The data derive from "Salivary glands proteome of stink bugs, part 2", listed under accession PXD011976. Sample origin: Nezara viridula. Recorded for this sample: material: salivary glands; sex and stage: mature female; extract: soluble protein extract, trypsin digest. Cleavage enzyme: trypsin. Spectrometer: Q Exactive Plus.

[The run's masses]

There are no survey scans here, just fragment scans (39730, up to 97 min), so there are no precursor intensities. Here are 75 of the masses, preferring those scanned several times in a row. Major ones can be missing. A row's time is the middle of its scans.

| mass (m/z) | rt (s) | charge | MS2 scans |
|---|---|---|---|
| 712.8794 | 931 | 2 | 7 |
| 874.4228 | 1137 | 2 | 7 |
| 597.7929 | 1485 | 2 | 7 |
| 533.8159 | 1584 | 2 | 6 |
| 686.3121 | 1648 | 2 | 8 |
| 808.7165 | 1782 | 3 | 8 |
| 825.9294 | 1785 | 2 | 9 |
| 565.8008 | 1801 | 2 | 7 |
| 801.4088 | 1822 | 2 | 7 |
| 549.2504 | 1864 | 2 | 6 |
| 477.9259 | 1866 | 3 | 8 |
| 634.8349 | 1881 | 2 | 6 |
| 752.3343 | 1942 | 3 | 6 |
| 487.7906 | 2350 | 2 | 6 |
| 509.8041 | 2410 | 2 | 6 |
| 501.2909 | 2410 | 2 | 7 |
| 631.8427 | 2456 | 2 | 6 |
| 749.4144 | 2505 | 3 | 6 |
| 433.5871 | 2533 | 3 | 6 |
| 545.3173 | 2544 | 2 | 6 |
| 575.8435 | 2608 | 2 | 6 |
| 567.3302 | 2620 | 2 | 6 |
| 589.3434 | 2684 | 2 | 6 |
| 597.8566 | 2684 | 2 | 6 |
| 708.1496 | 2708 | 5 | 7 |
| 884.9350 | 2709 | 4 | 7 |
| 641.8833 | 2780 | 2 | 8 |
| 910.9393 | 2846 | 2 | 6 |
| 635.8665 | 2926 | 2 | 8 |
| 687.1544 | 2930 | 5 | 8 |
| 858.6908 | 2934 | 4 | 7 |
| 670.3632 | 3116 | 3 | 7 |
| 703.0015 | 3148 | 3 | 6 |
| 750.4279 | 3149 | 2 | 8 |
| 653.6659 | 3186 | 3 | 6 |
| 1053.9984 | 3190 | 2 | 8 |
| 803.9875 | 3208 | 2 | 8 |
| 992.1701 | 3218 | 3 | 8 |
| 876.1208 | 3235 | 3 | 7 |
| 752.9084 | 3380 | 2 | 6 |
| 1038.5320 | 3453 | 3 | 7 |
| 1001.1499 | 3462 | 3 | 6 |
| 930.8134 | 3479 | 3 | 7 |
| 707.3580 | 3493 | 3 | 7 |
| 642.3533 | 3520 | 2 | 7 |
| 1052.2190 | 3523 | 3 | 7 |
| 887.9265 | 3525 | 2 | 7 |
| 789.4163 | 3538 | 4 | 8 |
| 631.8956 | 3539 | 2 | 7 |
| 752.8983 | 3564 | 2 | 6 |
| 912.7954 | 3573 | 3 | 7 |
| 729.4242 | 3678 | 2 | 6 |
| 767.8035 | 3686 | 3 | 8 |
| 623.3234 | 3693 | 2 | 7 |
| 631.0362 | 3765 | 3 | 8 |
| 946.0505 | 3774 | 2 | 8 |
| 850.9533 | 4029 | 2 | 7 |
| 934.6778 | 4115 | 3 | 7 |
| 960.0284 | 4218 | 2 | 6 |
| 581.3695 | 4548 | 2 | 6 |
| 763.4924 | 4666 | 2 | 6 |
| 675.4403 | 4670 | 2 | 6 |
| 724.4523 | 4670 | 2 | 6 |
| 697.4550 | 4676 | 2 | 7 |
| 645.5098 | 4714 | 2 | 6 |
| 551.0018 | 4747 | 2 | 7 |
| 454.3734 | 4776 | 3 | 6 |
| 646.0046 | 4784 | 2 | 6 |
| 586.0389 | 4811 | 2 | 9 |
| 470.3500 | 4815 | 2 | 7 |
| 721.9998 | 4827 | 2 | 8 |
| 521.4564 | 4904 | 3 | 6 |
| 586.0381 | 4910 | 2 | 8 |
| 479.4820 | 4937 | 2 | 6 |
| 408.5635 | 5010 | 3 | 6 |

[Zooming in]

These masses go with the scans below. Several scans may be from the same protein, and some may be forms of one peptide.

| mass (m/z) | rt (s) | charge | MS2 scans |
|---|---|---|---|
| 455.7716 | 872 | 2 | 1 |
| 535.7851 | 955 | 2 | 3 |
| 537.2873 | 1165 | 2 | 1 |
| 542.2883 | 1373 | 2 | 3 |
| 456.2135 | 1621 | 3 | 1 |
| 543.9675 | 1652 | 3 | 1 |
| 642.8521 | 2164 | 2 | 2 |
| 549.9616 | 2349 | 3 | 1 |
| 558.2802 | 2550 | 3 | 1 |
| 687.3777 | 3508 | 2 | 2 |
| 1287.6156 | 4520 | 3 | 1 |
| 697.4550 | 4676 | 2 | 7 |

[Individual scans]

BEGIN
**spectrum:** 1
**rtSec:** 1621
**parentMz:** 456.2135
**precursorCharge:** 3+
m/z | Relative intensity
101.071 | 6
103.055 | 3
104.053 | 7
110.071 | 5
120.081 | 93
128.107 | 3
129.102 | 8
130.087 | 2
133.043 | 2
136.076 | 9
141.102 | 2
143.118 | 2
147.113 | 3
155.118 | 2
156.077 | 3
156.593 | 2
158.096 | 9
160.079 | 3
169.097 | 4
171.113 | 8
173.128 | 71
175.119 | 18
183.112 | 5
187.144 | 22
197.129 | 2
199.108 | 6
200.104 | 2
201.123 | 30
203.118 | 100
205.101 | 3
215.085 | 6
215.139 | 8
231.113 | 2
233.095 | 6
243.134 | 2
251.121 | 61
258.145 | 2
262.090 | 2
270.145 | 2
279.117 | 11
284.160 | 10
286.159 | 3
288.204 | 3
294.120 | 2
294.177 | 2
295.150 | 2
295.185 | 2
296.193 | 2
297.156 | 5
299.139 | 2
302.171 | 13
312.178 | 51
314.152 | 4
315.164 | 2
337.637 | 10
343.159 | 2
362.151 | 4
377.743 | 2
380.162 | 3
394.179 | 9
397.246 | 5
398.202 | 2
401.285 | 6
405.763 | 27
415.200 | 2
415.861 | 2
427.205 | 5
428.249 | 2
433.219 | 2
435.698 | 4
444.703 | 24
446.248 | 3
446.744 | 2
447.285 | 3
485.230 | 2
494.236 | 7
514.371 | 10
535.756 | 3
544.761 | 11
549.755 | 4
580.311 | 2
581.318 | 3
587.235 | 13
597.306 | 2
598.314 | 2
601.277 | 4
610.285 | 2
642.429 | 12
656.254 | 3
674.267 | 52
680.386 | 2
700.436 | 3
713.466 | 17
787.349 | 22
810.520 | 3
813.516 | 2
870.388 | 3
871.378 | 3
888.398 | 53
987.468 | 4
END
Proposed sequence: FMTVTLSC[Carbamidomethyl]DHR, probability 99%
From: Acetyltransferase component of pyruvate dehydrogenase complex (NEZAVI_LOCUS15226, A0A9P0MX62)
Fragment assignments: {"120.08": "immonium F", "173.13": "int TV-28", "251.12": "a2", "888.40": "y7", "674.27": "y5", "312.18": "y2", "201.12": "int TV", "444.70": "y7^2+", "787.35": "y6", "187.14": "int TL-28", "175.12": "y1", "587.24": "y4", "302.17": "int TVT", "279.12": "b2", "544.76": "y9^2+", "337.64": "y5^2+", "284.16": "int TVT-18", "394.18": "y6^2+", "215.14": "int TL", "494.24": "y8^2+", "104.05": "immonium M", "215.09": "int MT-18", "233.10": "int MT", "183.11": "int TV-18", "427.21": "y3", "110.07": "immonium H", "362.15": "b3-18", "987.47": "y8", "601.28": "y10-18^2+", "435.70": "y7-18^2+", "205.10": "y3-18^2+", "870.39": "y7-18", "380.16": "b3", "656.25": "y5-18", "535.76": "y9-18^2+", "871.38": "y7-17", "485.23": "y8-18^2+", "610.29": "y10^2+", "294.12": "y4^2+", "197.13": "int TL-18", "295.15": "y2-17", "133.04": "immonium C(cam)", "156.59": "y2^2+"}
Probably co-isolated: TPAQILIR [z=2] - b2 199.11, b3 270.15, y2 288.20, b4 398.20, y3 401.29, y4 514.37, y5 642.43, y6 713.47, y7 810.52

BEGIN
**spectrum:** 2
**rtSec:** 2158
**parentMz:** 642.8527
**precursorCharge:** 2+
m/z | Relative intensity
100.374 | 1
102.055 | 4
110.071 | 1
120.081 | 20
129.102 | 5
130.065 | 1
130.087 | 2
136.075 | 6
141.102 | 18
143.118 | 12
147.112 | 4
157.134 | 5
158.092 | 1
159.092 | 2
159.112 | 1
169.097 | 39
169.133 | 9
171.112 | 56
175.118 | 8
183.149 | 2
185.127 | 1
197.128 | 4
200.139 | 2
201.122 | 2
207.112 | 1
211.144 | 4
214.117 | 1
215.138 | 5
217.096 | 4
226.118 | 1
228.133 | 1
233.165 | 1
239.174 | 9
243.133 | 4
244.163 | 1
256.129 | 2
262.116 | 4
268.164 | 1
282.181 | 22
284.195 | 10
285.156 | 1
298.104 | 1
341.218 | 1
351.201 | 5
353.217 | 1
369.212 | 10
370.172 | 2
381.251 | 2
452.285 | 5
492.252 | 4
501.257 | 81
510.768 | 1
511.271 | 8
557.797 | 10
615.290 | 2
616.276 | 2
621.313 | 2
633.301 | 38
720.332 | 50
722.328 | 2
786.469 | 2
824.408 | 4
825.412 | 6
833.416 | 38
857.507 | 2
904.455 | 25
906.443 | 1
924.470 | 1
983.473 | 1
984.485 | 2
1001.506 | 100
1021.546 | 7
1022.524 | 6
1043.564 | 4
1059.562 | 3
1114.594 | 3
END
Proposed sequence: VALPALSPTMER, probability 99%
From: Acetyltransferase component of pyruvate dehydrogenase complex (NEZAVI_LOCUS15226, A0A9P0MX62)
Fragment assignments: {"1001.51": "y9", "501.26": "y9^2+", "171.11": "b2", "720.33": "y6", "169.10": "int PA", "633.30": "y5", "833.42": "y7", "904.46": "y8", "282.18": "int ALP", "141.10": "int PA-28", "143.12": "a2", "369.21": "int PALS", "284.20": "b3", "557.80": "y10^2+", "175.12": "y1", "157.13": "int AL-28", "452.29": "b5", "492.25": "y9-18^2+", "211.14": "int LP", "102.06": "immonium E", "1114.59": "y10", "616.28": "y5-17", "615.29": "y5-18", "381.25": "b4", "201.12": "int LS", "984.49": "y9-17", "183.15": "int LP-28", "185.13": "int AL", "353.22": "int ALPA", "158.09": "y1-17"}

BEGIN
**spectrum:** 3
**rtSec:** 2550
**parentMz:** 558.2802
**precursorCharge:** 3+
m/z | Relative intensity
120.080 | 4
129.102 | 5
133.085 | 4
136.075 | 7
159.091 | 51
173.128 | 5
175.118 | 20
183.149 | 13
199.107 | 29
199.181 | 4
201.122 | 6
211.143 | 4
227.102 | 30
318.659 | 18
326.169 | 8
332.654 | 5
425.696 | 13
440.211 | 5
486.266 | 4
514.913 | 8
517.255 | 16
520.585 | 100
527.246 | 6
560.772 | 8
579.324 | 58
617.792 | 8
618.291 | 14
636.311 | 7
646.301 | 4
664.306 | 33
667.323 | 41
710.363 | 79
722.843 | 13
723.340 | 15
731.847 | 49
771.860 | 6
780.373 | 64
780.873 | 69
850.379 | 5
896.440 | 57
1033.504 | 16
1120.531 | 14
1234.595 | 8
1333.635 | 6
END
Proposed sequence: IPEVNSHWMGSFIR, probability 99%
From: Acetyltransferase component of pyruvate dehydrogenase complex (NEZAVI_LOCUS15226, A0A9P0MX62)
Fragment assignments: {"520.59": "y13^3+", "710.36": "y6", "780.87": "y13^2+ 13C", "780.37": "y13^2+", "579.32": "y5", "896.44": "y7", "159.09": "immonium W", "731.85": "y12^2+", "667.32": "y11^2+", "664.31": "int PEVNSH", "227.10": "int PE", "199.11": "int PE-28", "175.12": "y1", "1033.50": "y8", "517.26": "y8^2+", "723.34": "y12-17^2+", "1120.53": "y9", "183.15": "a2", "722.84": "y12-18^2+", "560.77": "y9^2+", "617.79": "y10^2+", "326.17": "int PEV", "771.86": "y13-17^2+", "1333.64": "y11", "527.25": "int PEVNS", "440.21": "y7-17^2+", "120.08": "immonium F", "211.14": "b2"}

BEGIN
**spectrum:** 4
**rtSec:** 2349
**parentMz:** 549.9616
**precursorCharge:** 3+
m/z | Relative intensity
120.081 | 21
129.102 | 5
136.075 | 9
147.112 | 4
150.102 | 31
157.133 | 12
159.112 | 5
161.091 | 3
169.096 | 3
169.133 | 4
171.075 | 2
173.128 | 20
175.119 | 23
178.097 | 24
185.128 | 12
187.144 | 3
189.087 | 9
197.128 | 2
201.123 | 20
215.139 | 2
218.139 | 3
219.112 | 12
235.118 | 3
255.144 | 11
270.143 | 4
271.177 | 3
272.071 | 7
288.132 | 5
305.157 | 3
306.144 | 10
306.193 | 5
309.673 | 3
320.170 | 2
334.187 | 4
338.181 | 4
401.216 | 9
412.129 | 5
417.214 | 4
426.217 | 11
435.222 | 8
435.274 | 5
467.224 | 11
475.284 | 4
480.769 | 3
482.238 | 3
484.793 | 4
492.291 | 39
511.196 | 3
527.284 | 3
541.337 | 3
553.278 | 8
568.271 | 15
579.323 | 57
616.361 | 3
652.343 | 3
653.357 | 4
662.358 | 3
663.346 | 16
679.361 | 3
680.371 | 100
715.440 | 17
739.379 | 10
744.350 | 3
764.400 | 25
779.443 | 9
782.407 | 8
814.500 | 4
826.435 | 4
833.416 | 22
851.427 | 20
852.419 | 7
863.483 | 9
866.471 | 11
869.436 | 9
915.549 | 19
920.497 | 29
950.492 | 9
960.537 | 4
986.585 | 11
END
Proposed sequence: SIHETLTSVTSGFIR, probability 99%
From: Golgi apparatus membrane protein TVP23 homolog (NEZAVI_LOCUS8359, A0A9P0MIK3)
Fragment assignments: {"680.37": "y6", "579.32": "y5", "492.29": "y4", "175.12": "y1", "120.08": "immonium F", "201.12": "b2", "851.43": "b8-18", "173.13": "a2", "663.35": "b6-18", "568.27": "b5", "467.22": "b4", "426.22": "b8-18^2+", "866.47": "y8", "950.49": "b9-18", "869.44": "b8", "779.44": "y7", "189.09": "int TS", "435.22": "b8^2+", "782.41": "b7", "435.27": "y3", "338.18": "b3", "161.09": "int TS-28", "187.14": "int TL-28", "662.36": "y6-18", "218.14": "y3^2+", "271.18": "y2-17", "171.08": "int TS-18", "215.14": "int TL", "197.13": "int TL-18", "320.17": "b3-18"}

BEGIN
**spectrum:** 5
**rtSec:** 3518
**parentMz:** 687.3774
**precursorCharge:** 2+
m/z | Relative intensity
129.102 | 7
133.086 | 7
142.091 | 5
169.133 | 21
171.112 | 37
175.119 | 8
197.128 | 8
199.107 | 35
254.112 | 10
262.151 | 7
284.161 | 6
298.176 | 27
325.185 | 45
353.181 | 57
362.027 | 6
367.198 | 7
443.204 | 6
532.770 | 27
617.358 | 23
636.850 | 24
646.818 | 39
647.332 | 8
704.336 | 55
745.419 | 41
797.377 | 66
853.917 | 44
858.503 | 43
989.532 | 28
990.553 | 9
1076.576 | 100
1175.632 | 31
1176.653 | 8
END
Proposed sequence: TPVSMLQELLSR, probability 99%
From: DRBM domain-containing protein (NEZAVI_LOCUS13172, A0A9P0HN98)
Fragment assignments: {"1076.58": "y9", "858.50": "y7", "745.42": "y6", "171.11": "a2", "199.11": "b2", "298.18": "b3", "636.85": "y11^2+", "617.36": "y5", "169.13": "int PV-28", "175.12": "y1", "197.13": "int PV", "262.15": "y2", "367.20": "b4-18", "284.16": "int PVS"}

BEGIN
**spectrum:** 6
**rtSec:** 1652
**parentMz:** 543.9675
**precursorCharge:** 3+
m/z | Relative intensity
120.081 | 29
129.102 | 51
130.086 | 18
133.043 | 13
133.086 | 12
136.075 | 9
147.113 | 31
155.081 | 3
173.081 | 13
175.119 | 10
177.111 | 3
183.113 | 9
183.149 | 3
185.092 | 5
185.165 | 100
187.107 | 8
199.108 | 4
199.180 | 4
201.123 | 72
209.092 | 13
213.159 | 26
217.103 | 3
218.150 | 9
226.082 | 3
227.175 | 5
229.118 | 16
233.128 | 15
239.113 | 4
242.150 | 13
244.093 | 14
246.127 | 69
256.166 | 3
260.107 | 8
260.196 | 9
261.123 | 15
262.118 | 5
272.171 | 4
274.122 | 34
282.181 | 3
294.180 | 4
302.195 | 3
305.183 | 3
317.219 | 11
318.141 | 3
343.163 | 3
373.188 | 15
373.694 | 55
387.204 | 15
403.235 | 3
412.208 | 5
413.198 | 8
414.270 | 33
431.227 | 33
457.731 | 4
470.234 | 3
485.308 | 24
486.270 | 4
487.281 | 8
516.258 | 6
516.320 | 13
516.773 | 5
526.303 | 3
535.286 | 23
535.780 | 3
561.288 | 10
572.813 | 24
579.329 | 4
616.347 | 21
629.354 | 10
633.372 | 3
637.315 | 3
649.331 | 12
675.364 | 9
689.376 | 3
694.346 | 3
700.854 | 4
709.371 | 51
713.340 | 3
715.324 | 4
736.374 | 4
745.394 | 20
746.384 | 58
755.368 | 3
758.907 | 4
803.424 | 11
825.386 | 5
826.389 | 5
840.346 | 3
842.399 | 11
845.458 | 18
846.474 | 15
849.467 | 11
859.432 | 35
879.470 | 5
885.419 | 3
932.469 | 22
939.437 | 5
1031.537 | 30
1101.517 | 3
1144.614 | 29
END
Proposed sequence: LVC[Carbamidomethyl]IIVENKEDVAK, probability 99%
From: Acetyltransferase component of pyruvate dehydrogenase complex (NEZAVI_LOCUS15226, A0A9P0MX62)
Fragment assignments: {"185.17": "a2", "201.12": "y2-17", "709.37": "y12^2+", "129.10": "y1-18", "147.11": "y1", "1031.54": "y9", "1144.61": "y10", "213.16": "b2", "572.81": "y10^2+", "932.47": "y8", "130.09": "y1-17", "387.20": "int C[Carbamidomethyl]II", "373.19": "b3", "133.04": "immonium C(cam)", "317.22": "y3", "803.42": "y7", "629.35": "y11^2+", "561.29": "y5", "218.15": "y2", "758.91": "y13^2+", "700.85": "y12-17^2+", "486.27": "b4", "457.73": "y8-18^2+", "689.38": "y6", "526.30": "b9-18^2+"}
Probably co-isolated: DLNEMAPGLK [z=2] - b2 229.12, y2 260.20, b3 343.16, y4 414.27, y5 485.31, y6 616.35, y7 745.39, y8 859.43

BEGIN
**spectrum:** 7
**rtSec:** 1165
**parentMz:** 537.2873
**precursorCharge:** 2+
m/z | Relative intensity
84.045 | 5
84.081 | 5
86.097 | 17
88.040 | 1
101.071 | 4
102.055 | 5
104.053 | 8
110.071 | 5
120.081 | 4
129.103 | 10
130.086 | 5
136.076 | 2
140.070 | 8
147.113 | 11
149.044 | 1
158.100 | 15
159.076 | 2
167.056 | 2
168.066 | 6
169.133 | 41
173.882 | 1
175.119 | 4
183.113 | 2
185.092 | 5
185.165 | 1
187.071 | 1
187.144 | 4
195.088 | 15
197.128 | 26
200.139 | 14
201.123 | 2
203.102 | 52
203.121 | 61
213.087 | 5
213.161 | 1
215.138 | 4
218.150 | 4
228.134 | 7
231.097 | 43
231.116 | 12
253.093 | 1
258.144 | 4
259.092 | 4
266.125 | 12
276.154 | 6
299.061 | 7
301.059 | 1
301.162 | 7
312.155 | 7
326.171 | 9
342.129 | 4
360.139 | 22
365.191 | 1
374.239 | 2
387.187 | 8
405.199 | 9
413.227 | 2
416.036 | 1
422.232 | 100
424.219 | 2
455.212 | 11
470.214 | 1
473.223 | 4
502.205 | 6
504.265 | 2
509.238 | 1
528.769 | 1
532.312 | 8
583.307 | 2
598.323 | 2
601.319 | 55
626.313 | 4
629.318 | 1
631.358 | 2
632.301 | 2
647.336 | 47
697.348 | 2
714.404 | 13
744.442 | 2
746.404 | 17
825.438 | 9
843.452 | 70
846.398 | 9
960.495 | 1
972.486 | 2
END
Proposed sequence: MVPVDGTGVAK, probability 99%
From: Acetyltransferase component of pyruvate dehydrogenase complex (NEZAVI_LOCUS15226, A0A9P0MX62)
Fragment assignments: {"422.23": "y9^2+", "843.45": "y9", "203.12": "a2", "647.34": "y7", "169.13": "int VP-28", "197.13": "int VP", "746.40": "y8", "200.14": "y2-18", "231.12": "b2", "147.11": "y1", "129.10": "y1-18", "825.44": "y9-18", "532.31": "y6", "104.05": "immonium M", "228.13": "int GVA", "312.16": "int PVD", "130.09": "y1-17", "84.08": "immonium K-17", "218.15": "y2", "258.14": "y6-17^2+", "201.12": "y2-17", "374.24": "y4", "159.08": "int GT", "413.23": "y9-18^2+", "365.19": "y8-17^2+", "88.04": "immonium D", "629.32": "y7-18", "528.77": "p-17^2+"}
Probably co-isolated: TEELPVEEK [z=2] - b2 231.10, y2 276.15, b3 360.14, y3 405.20, b4 473.22, y4 504.27, y5 601.32, y6 714.40, y8 972.49

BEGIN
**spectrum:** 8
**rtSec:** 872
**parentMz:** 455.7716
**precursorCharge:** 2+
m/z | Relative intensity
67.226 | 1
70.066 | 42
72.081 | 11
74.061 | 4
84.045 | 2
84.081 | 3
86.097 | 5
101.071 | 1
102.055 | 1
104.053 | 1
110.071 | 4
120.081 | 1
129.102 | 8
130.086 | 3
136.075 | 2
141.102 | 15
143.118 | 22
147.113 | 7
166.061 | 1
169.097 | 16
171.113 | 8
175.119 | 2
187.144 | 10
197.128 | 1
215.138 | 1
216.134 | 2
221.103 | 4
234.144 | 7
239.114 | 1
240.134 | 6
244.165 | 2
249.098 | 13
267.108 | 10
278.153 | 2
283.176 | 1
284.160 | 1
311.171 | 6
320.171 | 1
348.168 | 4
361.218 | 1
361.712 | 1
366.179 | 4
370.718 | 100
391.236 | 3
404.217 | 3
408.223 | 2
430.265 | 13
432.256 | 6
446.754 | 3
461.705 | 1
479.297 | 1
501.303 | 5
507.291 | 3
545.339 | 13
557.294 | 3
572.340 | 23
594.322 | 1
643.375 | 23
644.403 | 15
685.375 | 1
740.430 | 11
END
Proposed sequence: AVPAAAPVSK, probability 99%
From: Acetyltransferase component of pyruvate dehydrogenase complex (NEZAVI_LOCUS15226, A0A9P0MX62)
Fragment assignments: {"370.72": "y8^2+", "70.07": "immonium P", "643.38": "y7", "572.34": "y6", "143.12": "a2", "169.10": "int PA", "141.10": "int PA-28", "430.27": "y4", "740.43": "y8", "72.08": "immonium V", "129.10": "y1-18", "171.11": "b2", "234.14": "y2", "147.11": "y1", "311.17": "int PAAA", "240.13": "int PAA", "501.30": "y5", "84.08": "immonium K-17", "130.09": "y1-17", "507.29": "int PAAAPV", "216.13": "y2-18", "408.22": "int PAAAP", "361.71": "y8-18^2+", "284.16": "int PVS", "197.13": "int VP"}
Probably co-isolated: EHVLAVSR [z=2] - y1 175.12, b2 267.11, y3 361.22, b3 366.18, y4 432.26, y5 545.34

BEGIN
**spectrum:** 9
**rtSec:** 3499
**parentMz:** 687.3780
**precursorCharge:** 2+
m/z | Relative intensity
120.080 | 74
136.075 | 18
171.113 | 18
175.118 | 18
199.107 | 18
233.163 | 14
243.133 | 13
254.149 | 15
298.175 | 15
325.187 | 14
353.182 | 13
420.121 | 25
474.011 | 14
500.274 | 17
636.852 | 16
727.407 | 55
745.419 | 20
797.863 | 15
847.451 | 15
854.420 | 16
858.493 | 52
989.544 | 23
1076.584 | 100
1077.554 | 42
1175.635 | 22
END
Same precursor as scan 5 and at about the same time. Recurring here: that scan's b2, b3, y1, y6, y7, y9 and y11^2+.
Proposed sequence: TPVSMLQELLSR, probability 99%
From: DRBM domain-containing protein (NEZAVI_LOCUS13172, A0A9P0HN98)
Fragment assignments: {"1076.58": "y9", "727.41": "y6-18", "858.49": "y7", "989.54": "y8", "1175.64": "y10", "745.42": "y6", "199.11": "b2", "171.11": "a2", "175.12": "y1", "636.85": "y11^2+", "298.18": "b3", "243.13": "int EL"}

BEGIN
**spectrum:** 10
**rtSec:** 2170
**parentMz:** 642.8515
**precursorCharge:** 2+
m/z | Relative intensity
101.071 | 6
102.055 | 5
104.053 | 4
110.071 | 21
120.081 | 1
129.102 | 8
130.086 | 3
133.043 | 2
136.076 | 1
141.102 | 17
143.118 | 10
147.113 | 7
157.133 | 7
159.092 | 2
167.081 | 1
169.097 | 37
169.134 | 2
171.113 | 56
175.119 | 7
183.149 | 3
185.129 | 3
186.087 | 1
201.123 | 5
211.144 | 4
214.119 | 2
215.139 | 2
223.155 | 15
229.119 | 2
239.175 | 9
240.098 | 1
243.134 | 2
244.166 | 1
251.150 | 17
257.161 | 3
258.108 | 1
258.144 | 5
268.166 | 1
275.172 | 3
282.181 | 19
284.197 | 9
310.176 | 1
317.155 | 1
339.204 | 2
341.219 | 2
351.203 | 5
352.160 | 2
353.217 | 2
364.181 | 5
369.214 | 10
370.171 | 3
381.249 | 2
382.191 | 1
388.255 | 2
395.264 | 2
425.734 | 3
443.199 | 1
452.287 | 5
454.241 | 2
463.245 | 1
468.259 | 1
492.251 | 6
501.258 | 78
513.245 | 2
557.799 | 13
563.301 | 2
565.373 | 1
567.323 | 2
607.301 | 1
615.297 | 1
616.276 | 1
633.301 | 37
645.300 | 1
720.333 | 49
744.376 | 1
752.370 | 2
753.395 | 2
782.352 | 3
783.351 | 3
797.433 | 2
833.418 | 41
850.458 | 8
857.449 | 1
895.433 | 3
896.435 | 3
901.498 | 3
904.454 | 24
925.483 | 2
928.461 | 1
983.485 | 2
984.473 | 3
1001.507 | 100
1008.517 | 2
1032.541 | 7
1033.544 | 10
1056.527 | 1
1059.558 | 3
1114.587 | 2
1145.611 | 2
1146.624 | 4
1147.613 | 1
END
The same precursor as scan 2 and at about the same time. The peaks in common include that scan's y5, y6, y7, y8, y9, y9^2+, y10 and y10^2+.
Proposed sequence: VALPALSPTMER, probability 99%
From: Acetyltransferase component of pyruvate dehydrogenase complex (NEZAVI_LOCUS15226, A0A9P0MX62)
Fragment assignments: {"1001.51": "y9", "501.26": "y9^2+", "171.11": "b2", "720.33": "y6", "833.42": "y7", "169.10": "int PA", "633.30": "y5", "904.45": "y8", "282.18": "int ALP", "141.10": "int PA-28", "557.80": "y10^2+", "143.12": "a2", "369.21": "int PALS", "284.20": "b3", "175.12": "y1", "157.13": "int AL-28", "492.25": "y9-18^2+", "102.06": "immonium E", "201.12": "int LS", "452.29": "b5", "211.14": "int LP", "104.05": "immonium M", "185.13": "int AL", "183.15": "int LP-28", "984.47": "y9-17", "395.26": "int LPAL", "1114.59": "y10", "353.22": "int ALPA", "352.16": "y6-17^2+", "381.25": "b4", "565.37": "b6", "616.28": "y5-17", "615.30": "y5-18"}

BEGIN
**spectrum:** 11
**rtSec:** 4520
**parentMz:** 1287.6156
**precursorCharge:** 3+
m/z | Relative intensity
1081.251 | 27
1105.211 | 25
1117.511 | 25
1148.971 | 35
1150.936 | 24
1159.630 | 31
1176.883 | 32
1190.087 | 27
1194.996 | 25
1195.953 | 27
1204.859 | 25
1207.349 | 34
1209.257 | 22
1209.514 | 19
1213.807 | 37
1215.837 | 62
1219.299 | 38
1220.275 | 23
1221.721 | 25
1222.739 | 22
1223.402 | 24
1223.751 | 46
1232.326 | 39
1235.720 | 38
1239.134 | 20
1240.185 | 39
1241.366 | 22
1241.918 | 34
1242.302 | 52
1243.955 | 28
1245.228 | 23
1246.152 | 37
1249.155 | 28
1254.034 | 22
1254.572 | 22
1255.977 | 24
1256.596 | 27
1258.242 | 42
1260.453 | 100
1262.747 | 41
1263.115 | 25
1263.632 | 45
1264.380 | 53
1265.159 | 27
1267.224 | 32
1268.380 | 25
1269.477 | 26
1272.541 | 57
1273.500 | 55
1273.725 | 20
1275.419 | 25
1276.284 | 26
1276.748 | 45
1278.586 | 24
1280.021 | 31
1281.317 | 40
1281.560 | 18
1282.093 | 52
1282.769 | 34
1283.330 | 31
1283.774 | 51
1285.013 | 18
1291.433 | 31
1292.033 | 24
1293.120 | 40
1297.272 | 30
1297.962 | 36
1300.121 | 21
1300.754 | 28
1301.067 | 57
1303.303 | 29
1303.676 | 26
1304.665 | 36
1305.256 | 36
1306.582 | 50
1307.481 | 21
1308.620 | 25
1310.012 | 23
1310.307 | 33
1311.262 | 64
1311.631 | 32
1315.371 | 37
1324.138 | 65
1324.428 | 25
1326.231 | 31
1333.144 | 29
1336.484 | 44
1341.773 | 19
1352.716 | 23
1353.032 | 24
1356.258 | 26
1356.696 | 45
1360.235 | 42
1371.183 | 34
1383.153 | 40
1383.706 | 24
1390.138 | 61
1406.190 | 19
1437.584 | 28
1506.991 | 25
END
Proposed sequence: no confident match

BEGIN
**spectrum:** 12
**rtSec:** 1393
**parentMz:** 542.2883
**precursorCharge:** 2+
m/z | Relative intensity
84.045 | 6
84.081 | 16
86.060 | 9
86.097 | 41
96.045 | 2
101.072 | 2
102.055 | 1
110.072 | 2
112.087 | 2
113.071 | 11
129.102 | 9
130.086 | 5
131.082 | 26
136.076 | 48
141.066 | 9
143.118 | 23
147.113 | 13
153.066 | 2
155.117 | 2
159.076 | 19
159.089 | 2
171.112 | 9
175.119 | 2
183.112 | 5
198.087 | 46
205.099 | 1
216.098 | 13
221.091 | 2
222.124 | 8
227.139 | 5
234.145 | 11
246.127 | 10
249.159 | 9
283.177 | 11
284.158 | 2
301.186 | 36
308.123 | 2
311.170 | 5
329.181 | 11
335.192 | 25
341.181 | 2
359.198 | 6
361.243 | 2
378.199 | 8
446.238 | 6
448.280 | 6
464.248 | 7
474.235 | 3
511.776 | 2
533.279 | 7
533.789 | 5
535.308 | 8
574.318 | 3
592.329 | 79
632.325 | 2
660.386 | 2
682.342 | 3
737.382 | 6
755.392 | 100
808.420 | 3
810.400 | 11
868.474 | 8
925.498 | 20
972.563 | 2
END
Proposed sequence: GTGLYGSITSK, probability 99%
From: Acetyltransferase component of pyruvate dehydrogenase complex (NEZAVI_LOCUS15226, A0A9P0MX62)
Fragment assignments: {"755.39": "y7", "592.33": "y6", "136.08": "immonium Y", "198.09": "b3-18", "86.10": "immonium L/I", "301.19": "a4", "131.08": "a2", "335.19": "y3", "143.12": "int GL-28", "925.50": "y9", "159.08": "b2", "84.08": "immonium K-17", "216.10": "b3", "147.11": "y1", "234.15": "y2", "329.18": "b4", "171.11": "int GL", "141.07": "b2-18", "129.10": "y1-18", "378.20": "y7^2+", "868.47": "y8", "535.31": "y5", "533.28": "p-18^2+", "448.28": "y4", "737.38": "y7-18", "130.09": "y1-17", "311.17": "b4-18", "474.24": "b5-18", "574.32": "y6-18", "308.12": "int YGS", "221.09": "int YG"}

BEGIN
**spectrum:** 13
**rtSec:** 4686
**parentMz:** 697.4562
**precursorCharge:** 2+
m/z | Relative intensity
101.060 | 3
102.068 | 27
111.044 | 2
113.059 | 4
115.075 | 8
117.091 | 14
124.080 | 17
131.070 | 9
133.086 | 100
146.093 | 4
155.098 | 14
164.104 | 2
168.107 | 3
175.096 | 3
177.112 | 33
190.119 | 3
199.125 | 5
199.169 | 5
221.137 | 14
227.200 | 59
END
Proposed sequence: not identified

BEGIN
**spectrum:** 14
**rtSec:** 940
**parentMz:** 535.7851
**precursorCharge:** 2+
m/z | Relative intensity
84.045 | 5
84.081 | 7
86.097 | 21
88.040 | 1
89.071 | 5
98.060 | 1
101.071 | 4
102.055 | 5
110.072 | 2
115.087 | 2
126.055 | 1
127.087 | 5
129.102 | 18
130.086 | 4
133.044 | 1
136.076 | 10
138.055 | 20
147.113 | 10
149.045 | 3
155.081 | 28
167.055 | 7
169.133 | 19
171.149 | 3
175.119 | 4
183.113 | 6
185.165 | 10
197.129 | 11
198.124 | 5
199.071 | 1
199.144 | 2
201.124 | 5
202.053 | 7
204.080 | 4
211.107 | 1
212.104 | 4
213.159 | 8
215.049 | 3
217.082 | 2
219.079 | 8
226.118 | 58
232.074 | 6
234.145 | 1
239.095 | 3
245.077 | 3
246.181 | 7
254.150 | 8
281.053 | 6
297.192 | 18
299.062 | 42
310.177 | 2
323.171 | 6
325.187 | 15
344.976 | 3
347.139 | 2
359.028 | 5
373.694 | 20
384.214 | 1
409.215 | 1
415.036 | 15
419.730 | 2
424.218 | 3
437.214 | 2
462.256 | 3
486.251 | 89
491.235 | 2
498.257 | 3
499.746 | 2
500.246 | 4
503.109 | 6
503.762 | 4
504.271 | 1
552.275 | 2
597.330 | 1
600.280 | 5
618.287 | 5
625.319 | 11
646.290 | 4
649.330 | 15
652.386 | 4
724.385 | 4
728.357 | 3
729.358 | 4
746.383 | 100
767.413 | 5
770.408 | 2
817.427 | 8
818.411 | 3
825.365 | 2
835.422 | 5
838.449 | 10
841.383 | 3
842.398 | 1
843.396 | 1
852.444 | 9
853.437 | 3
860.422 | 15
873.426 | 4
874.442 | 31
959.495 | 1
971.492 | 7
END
Proposed sequence: VPGAPPQNYK, probability 99%
From: Acetyltransferase component of pyruvate dehydrogenase complex (NEZAVI_LOCUS15226, A0A9P0MX62)
Fragment assignments: {"746.38": "y6", "486.25": "y9^2+", "226.12": "int PQ", "874.44": "y8", "155.08": "int PG", "373.69": "y6^2+", "169.13": "a2", "297.19": "a4", "129.10": "y1-18", "325.19": "b4", "649.33": "y5", "197.13": "b2", "147.11": "y1", "136.08": "immonium Y", "254.15": "b3", "817.43": "y7", "84.08": "immonium K-17", "971.49": "y9", "323.17": "int PPQ", "127.09": "int PG-28", "84.05": "immonium Q-17", "600.28": "int PPQNY", "198.12": "int PQ-28", "101.07": "immonium Q", "729.36": "y6-17", "130.09": "y1-17", "424.22": "y3", "310.18": "y2", "552.28": "y4", "437.21": "int PPQN", "409.22": "y7^2+"}

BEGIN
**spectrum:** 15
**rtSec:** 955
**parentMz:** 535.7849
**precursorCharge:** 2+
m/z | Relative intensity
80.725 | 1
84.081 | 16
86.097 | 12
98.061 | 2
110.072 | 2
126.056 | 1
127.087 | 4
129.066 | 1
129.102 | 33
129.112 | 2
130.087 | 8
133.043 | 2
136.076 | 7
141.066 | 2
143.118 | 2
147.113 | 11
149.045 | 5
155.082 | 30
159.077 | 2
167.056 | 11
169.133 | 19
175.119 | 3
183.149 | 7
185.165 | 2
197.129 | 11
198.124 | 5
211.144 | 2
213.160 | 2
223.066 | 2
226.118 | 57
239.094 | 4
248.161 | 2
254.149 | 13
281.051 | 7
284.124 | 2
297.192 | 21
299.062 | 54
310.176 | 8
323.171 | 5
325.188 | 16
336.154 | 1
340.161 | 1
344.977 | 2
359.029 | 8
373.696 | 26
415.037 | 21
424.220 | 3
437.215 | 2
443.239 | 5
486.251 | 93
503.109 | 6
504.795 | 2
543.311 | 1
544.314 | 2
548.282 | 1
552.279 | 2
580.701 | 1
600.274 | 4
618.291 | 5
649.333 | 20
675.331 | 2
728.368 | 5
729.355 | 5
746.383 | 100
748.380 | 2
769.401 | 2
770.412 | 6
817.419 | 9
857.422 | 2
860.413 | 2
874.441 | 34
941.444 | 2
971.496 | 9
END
Same precursor as scan 14 and at about the same time. The peaks in common include that scan's y4, y5, y6, y6^2+, y7, y8, y9 and y9^2+.
Proposed sequence: VPGAPPQNYK, probability 99%
From: Acetyltransferase component of pyruvate dehydrogenase complex (NEZAVI_LOCUS15226, A0A9P0MX62)
Fragment assignments: {"746.38": "y6", "486.25": "y9^2+", "226.12": "int PQ", "874.44": "y8", "129.10": "y1-18", "155.08": "int PG", "373.70": "y6^2+", "297.19": "a4", "649.33": "y5", "169.13": "a2", "325.19": "b4", "84.08": "immonium K-17", "254.15": "b3", "197.13": "b2", "147.11": "y1", "817.42": "y7", "971.50": "y9", "310.18": "y2", "130.09": "y1-17", "136.08": "immonium Y", "198.12": "int PQ-28", "323.17": "int PPQ", "729.36": "y6-17", "600.27": "int PPQNY", "127.09": "int PG-28", "424.22": "y3", "437.22": "int PPQN", "552.28": "y4", "857.42": "y8-17", "340.16": "int PQN", "548.28": "int PGAPPQ", "129.07": "int GA"}

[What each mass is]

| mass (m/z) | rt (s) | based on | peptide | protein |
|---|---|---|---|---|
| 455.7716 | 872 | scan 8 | AVPAAAPVSK | Acetyltransferase component of pyruvate dehydrogenase complex (A0A9P0MX62) |
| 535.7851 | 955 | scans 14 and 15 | VPGAPPQNYK | Acetyltransferase component of pyruvate dehydrogenase complex (A0A9P0MX62) |
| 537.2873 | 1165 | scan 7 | MVPVDGTGVAK | Acetyltransferase component of pyruvate dehydrogenase complex (A0A9P0MX62) |
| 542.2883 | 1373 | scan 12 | GTGLYGSITSK | Acetyltransferase component of pyruvate dehydrogenase complex (A0A9P0MX62) |
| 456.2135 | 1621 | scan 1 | FMTVTLSC[Carbamidomethyl]DHR | Acetyltransferase component of pyruvate dehydrogenase complex (A0A9P0MX62) |
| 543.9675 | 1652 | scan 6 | LVC[Carbamidomethyl]IIVENKEDVAK | Acetyltransferase component of pyruvate dehydrogenase complex (A0A9P0MX62) |
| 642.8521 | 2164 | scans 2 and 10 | VALPALSPTMER | Acetyltransferase component of pyruvate dehydrogenase complex (A0A9P0MX62) |
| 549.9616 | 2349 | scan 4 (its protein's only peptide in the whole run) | SIHETLTSVTSGFIR | Golgi apparatus membrane protein TVP23 homolog (A0A9P0MIK3) (rests on one peptide) |
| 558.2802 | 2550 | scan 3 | IPEVNSHWMGSFIR | Acetyltransferase component of pyruvate dehydrogenase complex (A0A9P0MX62) |
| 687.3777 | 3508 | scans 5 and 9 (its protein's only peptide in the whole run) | TPVSMLQELLSR | DRBM domain-containing protein (A0A9P0HN98) (rests on one peptide) |
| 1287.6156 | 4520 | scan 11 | unlabelled | - |
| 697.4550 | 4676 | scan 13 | likely a PEG-type polymer or detergent, in a series with steps of C2H4O | - |

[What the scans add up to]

- Scans 1, 2, 3, 6, 7, 8, 10, 12, 14 and 15: 8 peptides of Acetyltransferase component of pyruvate dehydrogenase complex (NEZAVI_LOCUS15226, A0A9P0MX62). These scans cover residues 76-87, 144-157, 247-257, 264-283, 354-367, 460-470 and 472-482 of its 508 residues.